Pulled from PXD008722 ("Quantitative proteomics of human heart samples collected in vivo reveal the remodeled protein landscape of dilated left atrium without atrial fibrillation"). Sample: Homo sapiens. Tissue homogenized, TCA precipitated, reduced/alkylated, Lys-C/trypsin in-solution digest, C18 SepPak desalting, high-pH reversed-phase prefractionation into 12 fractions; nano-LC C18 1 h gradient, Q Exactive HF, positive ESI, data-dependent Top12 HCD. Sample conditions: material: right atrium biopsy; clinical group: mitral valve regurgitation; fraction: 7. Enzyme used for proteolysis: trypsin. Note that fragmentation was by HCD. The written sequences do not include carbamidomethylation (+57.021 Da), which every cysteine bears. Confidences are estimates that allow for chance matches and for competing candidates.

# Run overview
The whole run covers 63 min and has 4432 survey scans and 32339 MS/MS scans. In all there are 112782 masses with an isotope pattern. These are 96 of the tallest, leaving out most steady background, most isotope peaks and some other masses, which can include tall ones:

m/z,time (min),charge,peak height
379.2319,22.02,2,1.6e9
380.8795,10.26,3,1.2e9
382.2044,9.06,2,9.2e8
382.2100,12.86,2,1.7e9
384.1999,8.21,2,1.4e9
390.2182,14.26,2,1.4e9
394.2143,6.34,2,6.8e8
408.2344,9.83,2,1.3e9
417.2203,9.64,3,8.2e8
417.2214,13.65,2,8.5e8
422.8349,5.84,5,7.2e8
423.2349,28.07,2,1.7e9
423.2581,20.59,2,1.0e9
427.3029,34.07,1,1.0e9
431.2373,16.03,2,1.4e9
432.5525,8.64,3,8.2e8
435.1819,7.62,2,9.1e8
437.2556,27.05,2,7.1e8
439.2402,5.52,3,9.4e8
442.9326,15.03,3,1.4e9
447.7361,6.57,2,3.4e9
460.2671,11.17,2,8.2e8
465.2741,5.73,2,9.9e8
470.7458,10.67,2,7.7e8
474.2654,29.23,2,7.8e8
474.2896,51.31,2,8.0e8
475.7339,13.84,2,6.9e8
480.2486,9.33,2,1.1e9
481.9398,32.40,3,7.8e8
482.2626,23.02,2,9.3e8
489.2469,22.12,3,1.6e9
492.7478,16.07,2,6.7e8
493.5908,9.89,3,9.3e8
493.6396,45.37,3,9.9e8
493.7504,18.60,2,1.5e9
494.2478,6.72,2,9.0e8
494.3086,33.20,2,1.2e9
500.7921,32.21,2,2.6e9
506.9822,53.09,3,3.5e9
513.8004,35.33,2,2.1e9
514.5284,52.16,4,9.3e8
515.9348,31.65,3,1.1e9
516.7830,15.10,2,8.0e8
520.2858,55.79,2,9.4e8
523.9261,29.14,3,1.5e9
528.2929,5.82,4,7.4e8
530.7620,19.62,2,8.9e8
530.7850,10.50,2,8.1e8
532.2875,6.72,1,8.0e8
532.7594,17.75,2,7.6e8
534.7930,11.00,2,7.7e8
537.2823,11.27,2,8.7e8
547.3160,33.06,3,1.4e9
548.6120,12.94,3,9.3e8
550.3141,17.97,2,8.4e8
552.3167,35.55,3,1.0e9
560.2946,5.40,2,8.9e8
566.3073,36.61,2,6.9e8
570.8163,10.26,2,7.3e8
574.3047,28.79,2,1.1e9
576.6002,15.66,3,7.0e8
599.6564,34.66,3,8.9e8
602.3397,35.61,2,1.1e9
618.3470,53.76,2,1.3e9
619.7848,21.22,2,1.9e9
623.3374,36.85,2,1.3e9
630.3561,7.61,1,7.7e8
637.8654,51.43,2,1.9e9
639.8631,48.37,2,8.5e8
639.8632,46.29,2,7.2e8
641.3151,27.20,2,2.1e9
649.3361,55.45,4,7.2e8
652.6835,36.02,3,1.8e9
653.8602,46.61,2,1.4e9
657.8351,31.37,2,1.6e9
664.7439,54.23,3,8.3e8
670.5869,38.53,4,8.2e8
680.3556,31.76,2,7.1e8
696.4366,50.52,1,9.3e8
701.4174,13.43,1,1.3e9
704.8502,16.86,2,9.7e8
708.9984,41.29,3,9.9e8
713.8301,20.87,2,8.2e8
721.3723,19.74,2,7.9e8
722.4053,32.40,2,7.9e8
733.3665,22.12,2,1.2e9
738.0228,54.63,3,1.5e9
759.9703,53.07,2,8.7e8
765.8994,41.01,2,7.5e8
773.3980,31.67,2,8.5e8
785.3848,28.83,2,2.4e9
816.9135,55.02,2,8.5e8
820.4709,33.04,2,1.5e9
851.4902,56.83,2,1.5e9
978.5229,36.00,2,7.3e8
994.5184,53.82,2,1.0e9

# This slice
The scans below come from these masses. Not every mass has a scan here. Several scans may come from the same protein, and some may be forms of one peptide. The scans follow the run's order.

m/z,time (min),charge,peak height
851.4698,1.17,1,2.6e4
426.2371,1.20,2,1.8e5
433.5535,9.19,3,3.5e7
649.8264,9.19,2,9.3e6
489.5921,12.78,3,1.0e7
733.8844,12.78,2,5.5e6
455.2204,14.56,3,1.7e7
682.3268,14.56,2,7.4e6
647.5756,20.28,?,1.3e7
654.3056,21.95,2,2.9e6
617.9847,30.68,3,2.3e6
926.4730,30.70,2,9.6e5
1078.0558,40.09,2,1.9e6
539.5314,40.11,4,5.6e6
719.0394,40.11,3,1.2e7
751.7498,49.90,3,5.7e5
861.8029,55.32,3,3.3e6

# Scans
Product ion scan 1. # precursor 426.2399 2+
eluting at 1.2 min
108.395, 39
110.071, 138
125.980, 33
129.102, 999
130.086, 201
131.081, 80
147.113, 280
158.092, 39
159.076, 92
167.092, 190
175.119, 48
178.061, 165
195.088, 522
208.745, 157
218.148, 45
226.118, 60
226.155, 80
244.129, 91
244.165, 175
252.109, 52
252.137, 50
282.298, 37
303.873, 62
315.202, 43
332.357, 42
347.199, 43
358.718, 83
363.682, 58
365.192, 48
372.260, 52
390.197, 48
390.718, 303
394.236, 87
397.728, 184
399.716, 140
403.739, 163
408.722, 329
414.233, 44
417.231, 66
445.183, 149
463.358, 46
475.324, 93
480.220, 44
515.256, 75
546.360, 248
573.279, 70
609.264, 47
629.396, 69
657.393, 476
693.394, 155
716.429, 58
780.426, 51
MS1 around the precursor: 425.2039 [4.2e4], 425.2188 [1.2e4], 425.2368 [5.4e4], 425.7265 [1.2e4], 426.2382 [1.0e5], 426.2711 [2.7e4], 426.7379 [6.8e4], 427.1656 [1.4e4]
Peak annotations:
147.113 → y1 +K
244.165 → y2 +P
372.260 → y3 +K
657.393 → y6 +GLD
397.728 → y7++ +H
195.088 → b2 +GH
252.109 → b3 +G
365.192 → b4 +L
480.220 → b5 +D
129.102 → y1-H2O
130.086 → y1-NH3
226.155 → y2-H2O
167.092 → a2
417.231 → precursor-H2O++
414.233 → internal GLDK
110.071 → Imm-H
Peptide call: GHGLDKPK (98%)
Source protein: FK506-binding protein-like (FKBPL, Q9UIM3)

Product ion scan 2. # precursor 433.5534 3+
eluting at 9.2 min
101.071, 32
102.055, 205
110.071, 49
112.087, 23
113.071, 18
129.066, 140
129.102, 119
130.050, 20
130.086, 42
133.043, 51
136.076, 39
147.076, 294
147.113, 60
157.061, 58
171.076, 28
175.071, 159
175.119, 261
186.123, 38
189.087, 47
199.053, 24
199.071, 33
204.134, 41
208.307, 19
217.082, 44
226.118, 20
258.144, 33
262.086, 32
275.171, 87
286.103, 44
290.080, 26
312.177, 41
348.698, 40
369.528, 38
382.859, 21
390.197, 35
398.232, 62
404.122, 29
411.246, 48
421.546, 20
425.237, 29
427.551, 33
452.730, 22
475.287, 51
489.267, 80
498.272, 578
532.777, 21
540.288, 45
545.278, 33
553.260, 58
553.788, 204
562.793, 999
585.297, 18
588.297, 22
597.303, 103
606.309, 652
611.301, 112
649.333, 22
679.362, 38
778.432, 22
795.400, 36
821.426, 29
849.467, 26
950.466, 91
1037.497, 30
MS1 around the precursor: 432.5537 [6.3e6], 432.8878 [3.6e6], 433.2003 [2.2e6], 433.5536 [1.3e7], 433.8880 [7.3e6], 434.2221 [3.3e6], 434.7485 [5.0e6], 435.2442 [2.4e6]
Peak annotations:
175.119 → y1 +R
312.177 → y2 +H
411.246 → y3 +V
540.288 → y4 +E
348.698 → y5++ +R
398.232 → y6++ +V
498.272 → y8++ +EA
562.793 → y9++ +E
606.309 → y10++ +S
175.071 → b2 +SS
679.362 → y5-NH3
778.432 → y6-NH3
849.467 → y7-NH3
425.237 → y7-NH3++
489.267 → y8-H2O++
553.788 → y9-H2O++
597.303 → y10-H2O++
157.061 → b2-H2O
286.103 → b3-H2O
147.076 → a2
427.551 → precursor-H2O+++
189.087 → internal SE-CO
199.071 → internal SE-H2O
217.082 → internal SE
102.055 → Imm-E
110.071 → Imm-H
112.087 → Imm-R-NH3
Peptide call: SSEEAVREVHR (99%)
Source protein: Tubulin polymerization-promoting protein (TPPP, O94811)

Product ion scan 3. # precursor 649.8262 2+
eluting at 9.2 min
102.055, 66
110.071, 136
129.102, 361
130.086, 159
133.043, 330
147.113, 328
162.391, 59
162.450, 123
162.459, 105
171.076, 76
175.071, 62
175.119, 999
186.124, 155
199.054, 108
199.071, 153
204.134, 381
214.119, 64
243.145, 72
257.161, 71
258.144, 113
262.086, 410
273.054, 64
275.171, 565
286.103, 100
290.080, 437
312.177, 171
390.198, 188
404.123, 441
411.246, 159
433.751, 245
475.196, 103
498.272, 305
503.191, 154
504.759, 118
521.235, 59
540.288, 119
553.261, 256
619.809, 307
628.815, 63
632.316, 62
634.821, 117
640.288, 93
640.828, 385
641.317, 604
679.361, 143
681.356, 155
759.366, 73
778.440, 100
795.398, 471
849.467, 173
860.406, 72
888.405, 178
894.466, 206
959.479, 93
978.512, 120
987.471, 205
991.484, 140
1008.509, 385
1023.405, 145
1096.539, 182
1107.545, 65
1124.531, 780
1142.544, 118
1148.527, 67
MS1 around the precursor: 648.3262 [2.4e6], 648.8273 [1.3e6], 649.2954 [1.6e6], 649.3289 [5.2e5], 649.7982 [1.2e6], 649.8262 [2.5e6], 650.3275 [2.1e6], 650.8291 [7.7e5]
Same neutral mass as scan 2, at another charge and at about the same time. Shared peaks include scan 2's b2, y1, y2, y3, y4 and y8++.
Peak annotations:
175.119 → y1 +R
312.177 → y2 +H
411.246 → y3 +V
540.288 → y4 +E
433.751 → y7++ +AVR
498.272 → y8++ +E
175.071 → b2 +SS
759.366 → b7
888.405 → b8 +E
987.471 → b9 +V
1124.531 → b10 +H
679.361 → y5-NH3
849.467 → y7-NH3
978.512 → y8-NH3
1107.545 → y9-NH3
286.103 → b3-H2O
860.406 → a8
959.479 → a9
1096.539 → a10
641.317 → precursor-NH3++
102.055 → Imm-E
110.071 → Imm-H
Peptide call: SSEEAVREVHR (99%)
Source protein: Tubulin polymerization-promoting protein (TPPP, O94811)

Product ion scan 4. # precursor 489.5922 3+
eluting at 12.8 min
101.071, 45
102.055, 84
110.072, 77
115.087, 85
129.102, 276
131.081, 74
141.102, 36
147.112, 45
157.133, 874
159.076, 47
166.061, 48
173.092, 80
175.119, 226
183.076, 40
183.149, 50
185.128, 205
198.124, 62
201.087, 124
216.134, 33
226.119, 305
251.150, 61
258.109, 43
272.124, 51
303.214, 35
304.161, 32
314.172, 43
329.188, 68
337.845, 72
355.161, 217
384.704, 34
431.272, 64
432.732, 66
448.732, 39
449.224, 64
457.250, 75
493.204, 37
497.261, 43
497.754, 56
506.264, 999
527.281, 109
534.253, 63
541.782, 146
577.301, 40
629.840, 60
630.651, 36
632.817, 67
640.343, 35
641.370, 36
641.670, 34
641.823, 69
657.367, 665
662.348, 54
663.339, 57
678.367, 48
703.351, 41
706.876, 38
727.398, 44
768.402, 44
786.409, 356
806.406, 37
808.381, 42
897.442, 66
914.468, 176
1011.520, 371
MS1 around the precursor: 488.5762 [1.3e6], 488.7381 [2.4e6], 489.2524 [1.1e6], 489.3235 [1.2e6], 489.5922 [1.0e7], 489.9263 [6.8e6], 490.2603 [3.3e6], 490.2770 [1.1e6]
Peak annotations:
175.119 → y1 +R
303.214 → y2 +K
431.272 → y3 +Q
657.367 → y5 +PE
329.188 → y5++
786.409 → y6 +E
914.468 → y7 +Q
1011.520 → y8 +P
506.264 → y8++
541.782 → y9++ +A
577.301 → y10++ +A
641.823 → y11++ +E
185.128 → b2 +AI
314.172 → b3 +E
640.343 → y5-NH3
768.402 → y6-H2O
384.704 → y6-H2O++
897.442 → y7-NH3
448.732 → y7-H2O++
449.224 → y7-NH3++
497.261 → y8-H2O++
497.754 → y8-NH3++
632.817 → y11-H2O++
157.133 → a2
173.092 → internal EA-CO
183.076 → internal EA-H2O
198.124 → internal PQ-CO
201.087 → internal EA
226.119 → internal PQ
258.109 → internal QE
272.124 → internal EAA
355.161 → internal PQE
101.071 → Imm-Q
102.055 → Imm-E
Peptide call: AIEAAPQEPEQKR (99%)
Source protein: FLYWCH family member 2 (FLYWCH2, Q96CP2)

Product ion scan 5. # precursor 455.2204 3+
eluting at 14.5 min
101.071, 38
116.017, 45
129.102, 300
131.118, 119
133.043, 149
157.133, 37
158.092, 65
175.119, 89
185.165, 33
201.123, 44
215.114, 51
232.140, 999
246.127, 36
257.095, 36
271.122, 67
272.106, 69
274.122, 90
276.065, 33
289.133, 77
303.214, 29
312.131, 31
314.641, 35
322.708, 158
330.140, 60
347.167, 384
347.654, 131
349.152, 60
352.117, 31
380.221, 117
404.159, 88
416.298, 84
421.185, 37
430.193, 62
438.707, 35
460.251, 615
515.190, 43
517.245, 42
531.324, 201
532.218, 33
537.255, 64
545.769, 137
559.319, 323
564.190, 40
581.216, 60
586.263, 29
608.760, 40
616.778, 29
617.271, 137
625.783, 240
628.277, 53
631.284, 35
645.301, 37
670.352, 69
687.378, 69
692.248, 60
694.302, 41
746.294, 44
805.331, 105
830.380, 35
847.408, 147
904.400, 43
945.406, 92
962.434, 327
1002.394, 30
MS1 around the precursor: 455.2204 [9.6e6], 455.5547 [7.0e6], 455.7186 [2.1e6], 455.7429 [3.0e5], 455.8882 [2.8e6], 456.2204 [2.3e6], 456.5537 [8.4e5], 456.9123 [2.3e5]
Peak annotations:
175.119 → y1 +R
232.140 → y2 +G
347.167 → y3 +D
460.251 → y4 +I
559.319 → y5 +V
687.378 → y6 +Q
847.408 → y7 +C
962.434 → y8 +D
545.769 → y9++ +K
625.783 → y10++ +C
274.122 → b2 +LC
517.245 → b4 +KD
805.331 → b6 +CQ
904.400 → b7 +V
158.092 → y1-NH3
215.114 → y2-NH3
330.140 → y3-NH3
670.352 → y6-NH3
830.380 → y7-NH3
945.406 → y8-NH3
537.255 → y9-NH3++
616.778 → y10-H2O++
617.271 → y10-NH3++
586.263 → b10-H2O++
246.127 → a2
276.065 → internal DC
289.133 → internal CK
404.159 → internal CKD
532.218 → internal KDCQ
564.190 → internal CKDC
101.071 → Imm-Q
133.043 → Imm-C(cam)
Peptide call: LCKDCQVIDGR (99%)
Source protein: Tubulin polymerization-promoting protein (TPPP, O94811)

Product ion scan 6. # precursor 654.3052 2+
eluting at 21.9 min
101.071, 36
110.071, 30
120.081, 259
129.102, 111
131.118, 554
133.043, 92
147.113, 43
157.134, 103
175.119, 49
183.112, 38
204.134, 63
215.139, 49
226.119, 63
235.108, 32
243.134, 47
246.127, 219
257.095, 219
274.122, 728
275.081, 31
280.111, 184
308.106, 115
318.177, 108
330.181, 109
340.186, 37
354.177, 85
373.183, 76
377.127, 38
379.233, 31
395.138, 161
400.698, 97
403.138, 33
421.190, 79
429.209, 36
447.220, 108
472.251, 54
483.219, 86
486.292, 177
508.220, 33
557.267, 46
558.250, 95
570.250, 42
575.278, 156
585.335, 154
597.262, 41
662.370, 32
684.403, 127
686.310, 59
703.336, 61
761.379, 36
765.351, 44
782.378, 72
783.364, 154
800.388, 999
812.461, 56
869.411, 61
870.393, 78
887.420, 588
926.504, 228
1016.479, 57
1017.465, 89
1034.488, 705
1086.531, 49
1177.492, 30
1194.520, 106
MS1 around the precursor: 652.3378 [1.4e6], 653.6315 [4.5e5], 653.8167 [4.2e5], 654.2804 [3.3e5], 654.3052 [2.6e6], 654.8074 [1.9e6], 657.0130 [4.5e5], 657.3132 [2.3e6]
Peak annotations:
147.113 → y1 +K
204.134 → y2 +G
318.177 → y3 +N
447.220 → y4 +E
575.278 → y5 +Q
703.336 → y6 +Q
800.388 → y7 +P
400.698 → y7++
887.420 → y8 +S
1034.488 → y9 +F
1194.520 → y10 +C
274.122 → b2 +IC
421.190 → b3 +F
508.220 → b4 +S
129.102 → y1-H2O
429.209 → y4-H2O
557.267 → y5-H2O
558.250 → y5-NH3
686.310 → y6-NH3
782.378 → y7-H2O
783.364 → y7-NH3
869.411 → y8-H2O
870.393 → y8-NH3
1016.479 → y9-H2O
1017.465 → y9-NH3
1177.492 → y10-NH3
246.127 → a2
226.119 → internal PQ
235.108 → internal FS
280.111 → internal CF-CO
308.106 → internal CF
354.177 → internal PQQ
377.127 → internal CFS-H2O
395.138 → internal CFS
483.219 → internal PQQE
597.262 → internal PQQEN
101.071 → Imm-Q
120.081 → Imm-F
133.043 → Imm-C(cam)
Peptide call: ICFSPQQENGK (99%)
Source protein: Atrial natriuretic peptide-converting enzyme (CORIN, Q9Y5Q5)

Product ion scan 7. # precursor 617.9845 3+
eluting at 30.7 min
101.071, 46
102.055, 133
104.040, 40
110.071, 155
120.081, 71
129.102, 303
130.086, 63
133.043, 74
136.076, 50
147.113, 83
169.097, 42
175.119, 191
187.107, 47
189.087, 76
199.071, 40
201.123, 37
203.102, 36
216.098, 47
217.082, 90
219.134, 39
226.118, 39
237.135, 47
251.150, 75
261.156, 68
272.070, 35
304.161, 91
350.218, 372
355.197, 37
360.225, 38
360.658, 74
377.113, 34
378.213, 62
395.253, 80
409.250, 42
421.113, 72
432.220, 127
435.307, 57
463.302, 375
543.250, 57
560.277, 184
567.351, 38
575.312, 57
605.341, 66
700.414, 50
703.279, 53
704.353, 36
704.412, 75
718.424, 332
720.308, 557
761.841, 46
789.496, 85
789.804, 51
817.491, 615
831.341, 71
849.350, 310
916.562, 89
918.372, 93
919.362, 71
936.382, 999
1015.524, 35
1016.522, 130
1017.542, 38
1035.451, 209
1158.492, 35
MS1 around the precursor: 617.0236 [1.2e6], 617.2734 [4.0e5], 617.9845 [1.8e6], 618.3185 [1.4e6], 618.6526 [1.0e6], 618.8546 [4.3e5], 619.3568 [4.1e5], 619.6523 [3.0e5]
Peak annotations:
175.119 → y1 +R
304.161 → y2 +E
432.220 → y3 +Q
560.277 → y4 +Q
720.308 → y5 +C
360.658 → y5++
849.350 → y6 +E
936.382 → y7 +S
1035.451 → y8 +V
350.218 → b3 +IVH
463.302 → b4 +L
718.424 → b7 +PTG
817.491 → b8 +V
409.250 → b8++
916.562 → b9 +V
543.250 → y4-NH3
703.279 → y5-NH3
831.341 → y6-H2O
918.372 → y7-H2O
919.362 → y7-NH3
700.414 → b7-H2O
435.307 → a4
789.496 → a8
169.097 → internal VS-H2O
187.107 → internal VS
189.087 → internal SE-CO
199.071 → internal SE-H2O
217.082 → internal SE
237.135 → internal VH
251.150 → internal HL
355.197 → internal PTGV
377.113 → internal SEC
101.071 → Imm-Q
102.055 → Imm-E
110.071 → Imm-H
133.043 → Imm-C(cam)
Peptide call: IVHLPTGVVSECQQER (99%)
Source protein: Peptide chain release factor 1-like, mitochondrial (MTRF1L, Q9UGC7)

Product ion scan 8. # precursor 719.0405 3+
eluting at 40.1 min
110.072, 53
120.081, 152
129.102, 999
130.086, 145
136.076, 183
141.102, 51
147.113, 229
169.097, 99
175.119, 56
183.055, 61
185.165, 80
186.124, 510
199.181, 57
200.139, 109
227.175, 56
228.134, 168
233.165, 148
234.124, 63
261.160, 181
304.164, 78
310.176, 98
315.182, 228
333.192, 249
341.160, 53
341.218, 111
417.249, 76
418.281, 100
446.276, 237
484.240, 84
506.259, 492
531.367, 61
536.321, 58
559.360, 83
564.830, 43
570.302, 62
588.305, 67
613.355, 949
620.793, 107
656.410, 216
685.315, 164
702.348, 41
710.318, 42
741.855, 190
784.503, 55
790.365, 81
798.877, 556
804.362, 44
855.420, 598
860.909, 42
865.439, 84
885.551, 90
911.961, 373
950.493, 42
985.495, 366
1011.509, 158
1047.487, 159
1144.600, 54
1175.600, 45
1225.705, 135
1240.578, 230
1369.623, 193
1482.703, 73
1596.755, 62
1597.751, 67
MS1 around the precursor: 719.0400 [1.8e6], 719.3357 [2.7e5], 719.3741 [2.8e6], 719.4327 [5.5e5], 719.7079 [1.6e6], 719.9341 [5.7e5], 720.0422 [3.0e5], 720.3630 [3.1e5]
Peak annotations:
147.113 → y1 +K
310.176 → y2 +Y
484.240 → y4 +SS
1011.509 → y8
506.259 → y8++
1240.578 → y11 +GGD
620.793 → y11++
1369.623 → y12 +E
685.315 → y12++
1482.703 → y13 +L
741.855 → y13++
1596.755 → y14 +N
798.877 → y14++
855.420 → y15++ +I
911.961 → y16++ +L
985.495 → y17++ +F
186.124 → b2 +GK
333.192 → b3 +F
446.276 → b4 +L
559.360 → b5 +I
1144.600 → b11
129.102 → y1-H2O
130.086 → y1-NH3
790.365 → y14-NH3++
169.097 → b2-NH3
315.182 → b3-H2O
418.281 → a4
531.367 → a5
199.181 → internal LI-CO
200.139 → internal IN-CO
227.175 → internal LI
228.134 → internal IN
233.165 → internal FL-CO
261.160 → internal FL
341.218 → internal LIN
120.081 → Imm-F
136.076 → Imm-Y
1597.751 → y14 M+1
Peptide call: GKFLINLEGGDIREESSYK (99%)
Source protein: Isoleucine--tRNA ligase, mitochondrial (IARS2, Q9NSE4)
Likely interfering peptide: LVPGWTKPITIGR, 2+, precursor 719.43. Ions: y1 175.119, y6 656.410, y7 784.503, y8 885.551, y11 1225.705

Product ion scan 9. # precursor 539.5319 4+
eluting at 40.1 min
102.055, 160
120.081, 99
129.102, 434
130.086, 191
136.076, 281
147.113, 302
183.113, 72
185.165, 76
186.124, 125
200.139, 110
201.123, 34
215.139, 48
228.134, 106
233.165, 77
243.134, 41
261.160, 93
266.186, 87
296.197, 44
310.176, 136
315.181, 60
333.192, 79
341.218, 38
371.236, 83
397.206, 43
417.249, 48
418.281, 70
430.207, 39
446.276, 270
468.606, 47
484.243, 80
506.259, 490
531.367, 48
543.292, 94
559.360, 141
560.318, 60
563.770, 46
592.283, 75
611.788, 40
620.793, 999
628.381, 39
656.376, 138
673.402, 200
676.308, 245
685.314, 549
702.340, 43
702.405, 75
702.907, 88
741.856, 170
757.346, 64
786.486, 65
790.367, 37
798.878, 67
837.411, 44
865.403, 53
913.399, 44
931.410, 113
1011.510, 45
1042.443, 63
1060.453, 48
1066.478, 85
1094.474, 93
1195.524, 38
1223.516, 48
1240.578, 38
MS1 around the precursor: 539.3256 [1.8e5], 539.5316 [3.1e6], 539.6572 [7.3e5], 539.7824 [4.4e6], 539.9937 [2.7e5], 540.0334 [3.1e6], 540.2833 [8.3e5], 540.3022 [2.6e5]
Same neutral mass as scan 8, at another charge and at about the same time. Shared peaks include that scan's y4, y8, y8++, y11, y11++, y12++, y13++ and y14++.
Peak annotations:
147.113 → y1 +K
310.176 → y2 +Y
397.206 → y3 +S
484.243 → y4 +S
1011.510 → y8
506.259 → y8++
563.770 → y9++ +D
592.283 → y10++ +G
1240.578 → y11 +G
620.793 → y11++
685.314 → y12++ +E
741.856 → y13++ +L
798.878 → y14++ +N
186.124 → b2 +GK
333.192 → b3 +F
446.276 → b4 +L
559.360 → b5 +I
673.402 → b6 +N
786.486 → b7 +L
129.102 → y1-H2O
130.086 → y1-NH3
611.788 → y11-H2O++
676.308 → y12-H2O++
790.367 → y14-NH3++
315.181 → b3-H2O
656.376 → b6-NH3
418.281 → a4
531.367 → a5
200.139 → internal IN-CO
215.139 → internal LE-CO
228.134 → internal IN
233.165 → internal FL-CO
243.134 → internal LE
261.160 → internal FL
341.218 → internal LIN
102.055 → Imm-E
120.081 → Imm-F
136.076 → Imm-Y
Peptide call: GKFLINLEGGDIREESSYK (99%)
Source protein: Isoleucine--tRNA ligase, mitochondrial (IARS2, Q9NSE4)

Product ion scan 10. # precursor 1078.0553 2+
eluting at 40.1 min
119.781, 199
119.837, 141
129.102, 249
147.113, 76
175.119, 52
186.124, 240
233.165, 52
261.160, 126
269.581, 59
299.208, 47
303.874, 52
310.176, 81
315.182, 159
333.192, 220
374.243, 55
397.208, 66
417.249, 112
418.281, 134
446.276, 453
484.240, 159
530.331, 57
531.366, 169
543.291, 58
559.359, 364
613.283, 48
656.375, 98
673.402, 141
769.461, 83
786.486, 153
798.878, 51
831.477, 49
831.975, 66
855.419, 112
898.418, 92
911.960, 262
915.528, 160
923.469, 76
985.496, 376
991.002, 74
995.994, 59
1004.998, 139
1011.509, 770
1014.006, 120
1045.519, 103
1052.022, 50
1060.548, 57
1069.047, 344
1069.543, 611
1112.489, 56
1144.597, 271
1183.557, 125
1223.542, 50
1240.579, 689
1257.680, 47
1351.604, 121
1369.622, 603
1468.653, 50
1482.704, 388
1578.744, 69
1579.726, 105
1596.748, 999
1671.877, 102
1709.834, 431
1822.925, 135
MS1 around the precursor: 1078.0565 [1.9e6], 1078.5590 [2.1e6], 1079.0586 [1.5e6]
The same neutral mass as scan 9, at another charge and at about the same time. Recurring here: that scan's b7, y1, y2, y3, y4, y8, y11 and y14++.
Peak annotations:
147.113 → y1 +K
310.176 → y2 +Y
397.208 → y3 +S
484.240 → y4 +S
613.283 → y5 +E
898.418 → y7 +RE
1011.509 → y8 +I
1183.557 → y10 +GD
1240.579 → y11 +G
1369.622 → y12 +E
1482.704 → y13 +L
1596.748 → y14 +N
798.878 → y14++
1709.834 → y15 +I
855.419 → y15++
1822.925 → y16 +L
911.960 → y16++
985.496 → y17++ +F
186.124 → b2 +GK
333.192 → b3 +F
446.276 → b4 +L
559.359 → b5 +I
673.402 → b6 +N
786.486 → b7 +L
915.528 → b8 +E
1144.597 → b11 +GGD
1257.680 → b12 +I
1671.877 → b15 +REE
923.469 → b17++ +SS
1004.998 → b18++ +Y
129.102 → y1-H2O
1223.542 → y11-NH3
1351.604 → y12-H2O
1578.744 → y14-H2O
1579.726 → y14-NH3
315.182 → b3-H2O
656.375 → b6-NH3
769.461 → b7-NH3
995.994 → b18-H2O++
418.281 → a4
531.366 → a5
1069.047 → precursor-H2O++
1069.543 → precursor-NH3++
233.165 → internal FL-CO
261.160 → internal FL
374.243 → internal FLI
Peptide call: GKFLINLEGGDIREESSYK (99%)
Source protein: Isoleucine--tRNA ligase, mitochondrial (IARS2, Q9NSE4)

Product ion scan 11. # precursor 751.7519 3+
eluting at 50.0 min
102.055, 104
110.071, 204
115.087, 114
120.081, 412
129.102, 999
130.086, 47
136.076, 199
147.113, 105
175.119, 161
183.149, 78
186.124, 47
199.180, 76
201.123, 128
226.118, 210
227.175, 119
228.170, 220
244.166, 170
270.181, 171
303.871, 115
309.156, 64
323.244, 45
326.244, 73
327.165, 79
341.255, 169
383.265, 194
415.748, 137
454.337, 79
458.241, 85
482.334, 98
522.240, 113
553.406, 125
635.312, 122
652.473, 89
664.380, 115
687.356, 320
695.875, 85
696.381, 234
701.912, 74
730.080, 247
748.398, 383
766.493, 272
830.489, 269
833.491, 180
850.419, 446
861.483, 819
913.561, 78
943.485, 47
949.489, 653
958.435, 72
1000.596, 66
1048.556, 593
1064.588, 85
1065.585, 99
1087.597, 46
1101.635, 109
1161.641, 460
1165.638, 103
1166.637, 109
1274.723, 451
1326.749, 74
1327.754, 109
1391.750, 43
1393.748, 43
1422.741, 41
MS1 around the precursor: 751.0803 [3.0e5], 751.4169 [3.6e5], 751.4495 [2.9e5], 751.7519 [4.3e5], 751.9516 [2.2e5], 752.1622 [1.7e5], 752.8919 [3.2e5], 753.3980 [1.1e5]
Peak annotations:
175.119 → y1 +R
830.489 → y7
415.748 → y7++
1064.588 → y9 +SF
1165.638 → y10 +T
695.875 → y12++ +PQ
635.312 → b5
748.398 → b6 +L
861.483 → b7 +L
766.493 → y7-CH4SO
913.561 → y8-CH4SO
1000.596 → y9-CH4SO
1101.635 → y10-CH4SO
1326.749 → y12-CH4SO
687.356 → y12-NH3++
309.156 → b5-H2O++
833.491 → a7
326.244 → internal VLL
327.165 → internal PQT
120.081 → Imm-F
136.076 → Imm-Y
696.381 → y12++ M+1
1065.585 → y9 M+1
1166.637 → y10 M+1
1327.754 → y12-CH4SO M+1
Peptide call: YRDTVLLPQTSFPM[+15.9949]KLLGR isolated at M+2 (90%)
Source protein: Isoleucine--tRNA ligase, mitochondrial (IARS2, Q9NSE4)

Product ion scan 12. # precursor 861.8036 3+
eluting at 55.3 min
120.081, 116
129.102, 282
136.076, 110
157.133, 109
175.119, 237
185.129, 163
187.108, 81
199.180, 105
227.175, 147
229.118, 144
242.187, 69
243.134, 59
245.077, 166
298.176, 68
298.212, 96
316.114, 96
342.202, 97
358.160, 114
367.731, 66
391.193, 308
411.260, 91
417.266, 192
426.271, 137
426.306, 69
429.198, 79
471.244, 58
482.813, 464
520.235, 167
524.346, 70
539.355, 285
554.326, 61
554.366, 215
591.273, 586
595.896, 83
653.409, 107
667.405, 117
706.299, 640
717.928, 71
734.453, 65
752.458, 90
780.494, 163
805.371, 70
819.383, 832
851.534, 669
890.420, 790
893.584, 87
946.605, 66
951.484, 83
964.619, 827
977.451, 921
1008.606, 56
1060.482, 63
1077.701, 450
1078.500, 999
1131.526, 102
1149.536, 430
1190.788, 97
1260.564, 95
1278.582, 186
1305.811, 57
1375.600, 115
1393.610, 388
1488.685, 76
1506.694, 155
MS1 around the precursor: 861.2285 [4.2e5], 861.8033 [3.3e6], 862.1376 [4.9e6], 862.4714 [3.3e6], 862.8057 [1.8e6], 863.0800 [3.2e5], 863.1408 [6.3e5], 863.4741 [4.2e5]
Peak annotations:
175.119 → y1 +R
391.193 → y3 +SE
520.235 → y4 +E
591.273 → y5 +A
706.299 → y6 +D
819.383 → y7 +L
890.420 → y8 +A
977.451 → y9 +S
1078.500 → y10 +T
1149.536 → y11 +A
1278.582 → y12 +E
1393.610 → y13 +D
1506.694 → y14 +L
185.129 → b2 +AL
298.212 → b3 +I
426.306 → b4 +K
554.366 → b5 +Q
851.534 → b8 +PTV
426.271 → b8++
964.619 → b9 +L
482.813 → b9++
1077.701 → b10 +I
539.355 → b10++
1190.788 → b11 +L
595.896 → b11++
1305.811 → b12 +D
653.409 → b12++
717.928 → b13++ +E
1060.482 → y10-H2O
1131.526 → y11-H2O
1260.564 → y12-H2O
1375.600 → y13-H2O
1488.685 → y14-H2O
734.453 → b7-H2O
367.731 → b7-H2O++
417.266 → b8-H2O++
946.605 → b9-H2O
157.133 → a2
199.180 → internal LI-CO
227.175 → internal LI
229.118 → internal LD
242.187 → internal IK
245.077 → internal DE
298.176 → internal PTV
316.114 → internal DEA
342.202 → internal ILD
358.160 → internal LDE
411.260 → internal PTVL
429.198 → internal LDEA
471.244 → internal ILDE
524.346 → internal PTVLI
Peptide call: ALIKQPTVLILDEATSALDAESER (99%)
Source protein: Mitochondrial potassium channel ATP-binding subunit (ABCB8, Q9NUT2)

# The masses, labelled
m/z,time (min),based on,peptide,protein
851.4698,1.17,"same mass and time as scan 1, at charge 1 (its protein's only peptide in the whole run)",GHGLDKPK,FKBPL (rests on one peptide)
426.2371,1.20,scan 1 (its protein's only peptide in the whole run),GHGLDKPK,FKBPL (rests on one peptide)
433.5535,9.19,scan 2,SSEEAVREVHR,TPPP
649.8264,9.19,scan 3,SSEEAVREVHR,TPPP
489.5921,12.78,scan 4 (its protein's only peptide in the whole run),AIEAAPQEPEQKR,FLYWCH2 (rests on one peptide)
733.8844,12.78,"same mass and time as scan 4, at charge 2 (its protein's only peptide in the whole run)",AIEAAPQEPEQKR,FLYWCH2 (rests on one peptide)
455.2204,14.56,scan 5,LCKDCQVIDGR,TPPP
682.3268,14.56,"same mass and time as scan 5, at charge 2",LCKDCQVIDGR,TPPP
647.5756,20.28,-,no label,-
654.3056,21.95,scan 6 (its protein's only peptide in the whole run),ICFSPQQENGK,CORIN (rests on one peptide)
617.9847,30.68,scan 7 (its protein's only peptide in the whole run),IVHLPTGVVSECQQER,MTRF1L (rests on one peptide)
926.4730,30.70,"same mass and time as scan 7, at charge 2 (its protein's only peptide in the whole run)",IVHLPTGVVSECQQER,MTRF1L (rests on one peptide)
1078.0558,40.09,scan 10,GKFLINLEGGDIREESSYK,IARS2
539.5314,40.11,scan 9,GKFLINLEGGDIREESSYK,IARS2
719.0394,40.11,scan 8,GKFLINLEGGDIREESSYK,IARS2
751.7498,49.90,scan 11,YRDTVLLPQTSFPM[+15.9949]KLLGR isolated at M+2,IARS2
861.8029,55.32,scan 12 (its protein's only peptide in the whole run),ALIKQPTVLILDEATSALDAESER,ABCB8 (rests on one peptide)

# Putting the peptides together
- Scans 2, 3 and 5: 2 peptides of Tubulin polymerization-promoting protein (TPPP, O94811). These scans cover residues 79-89 and 132-142 of its 219 residues.
- Scans 8, 9, 10 and 11: 2 peptides of Isoleucine--tRNA ligase, mitochondrial (IARS2, Q9NSE4). These scans cover residues 60-78 and 958-976 of its 1012 residues.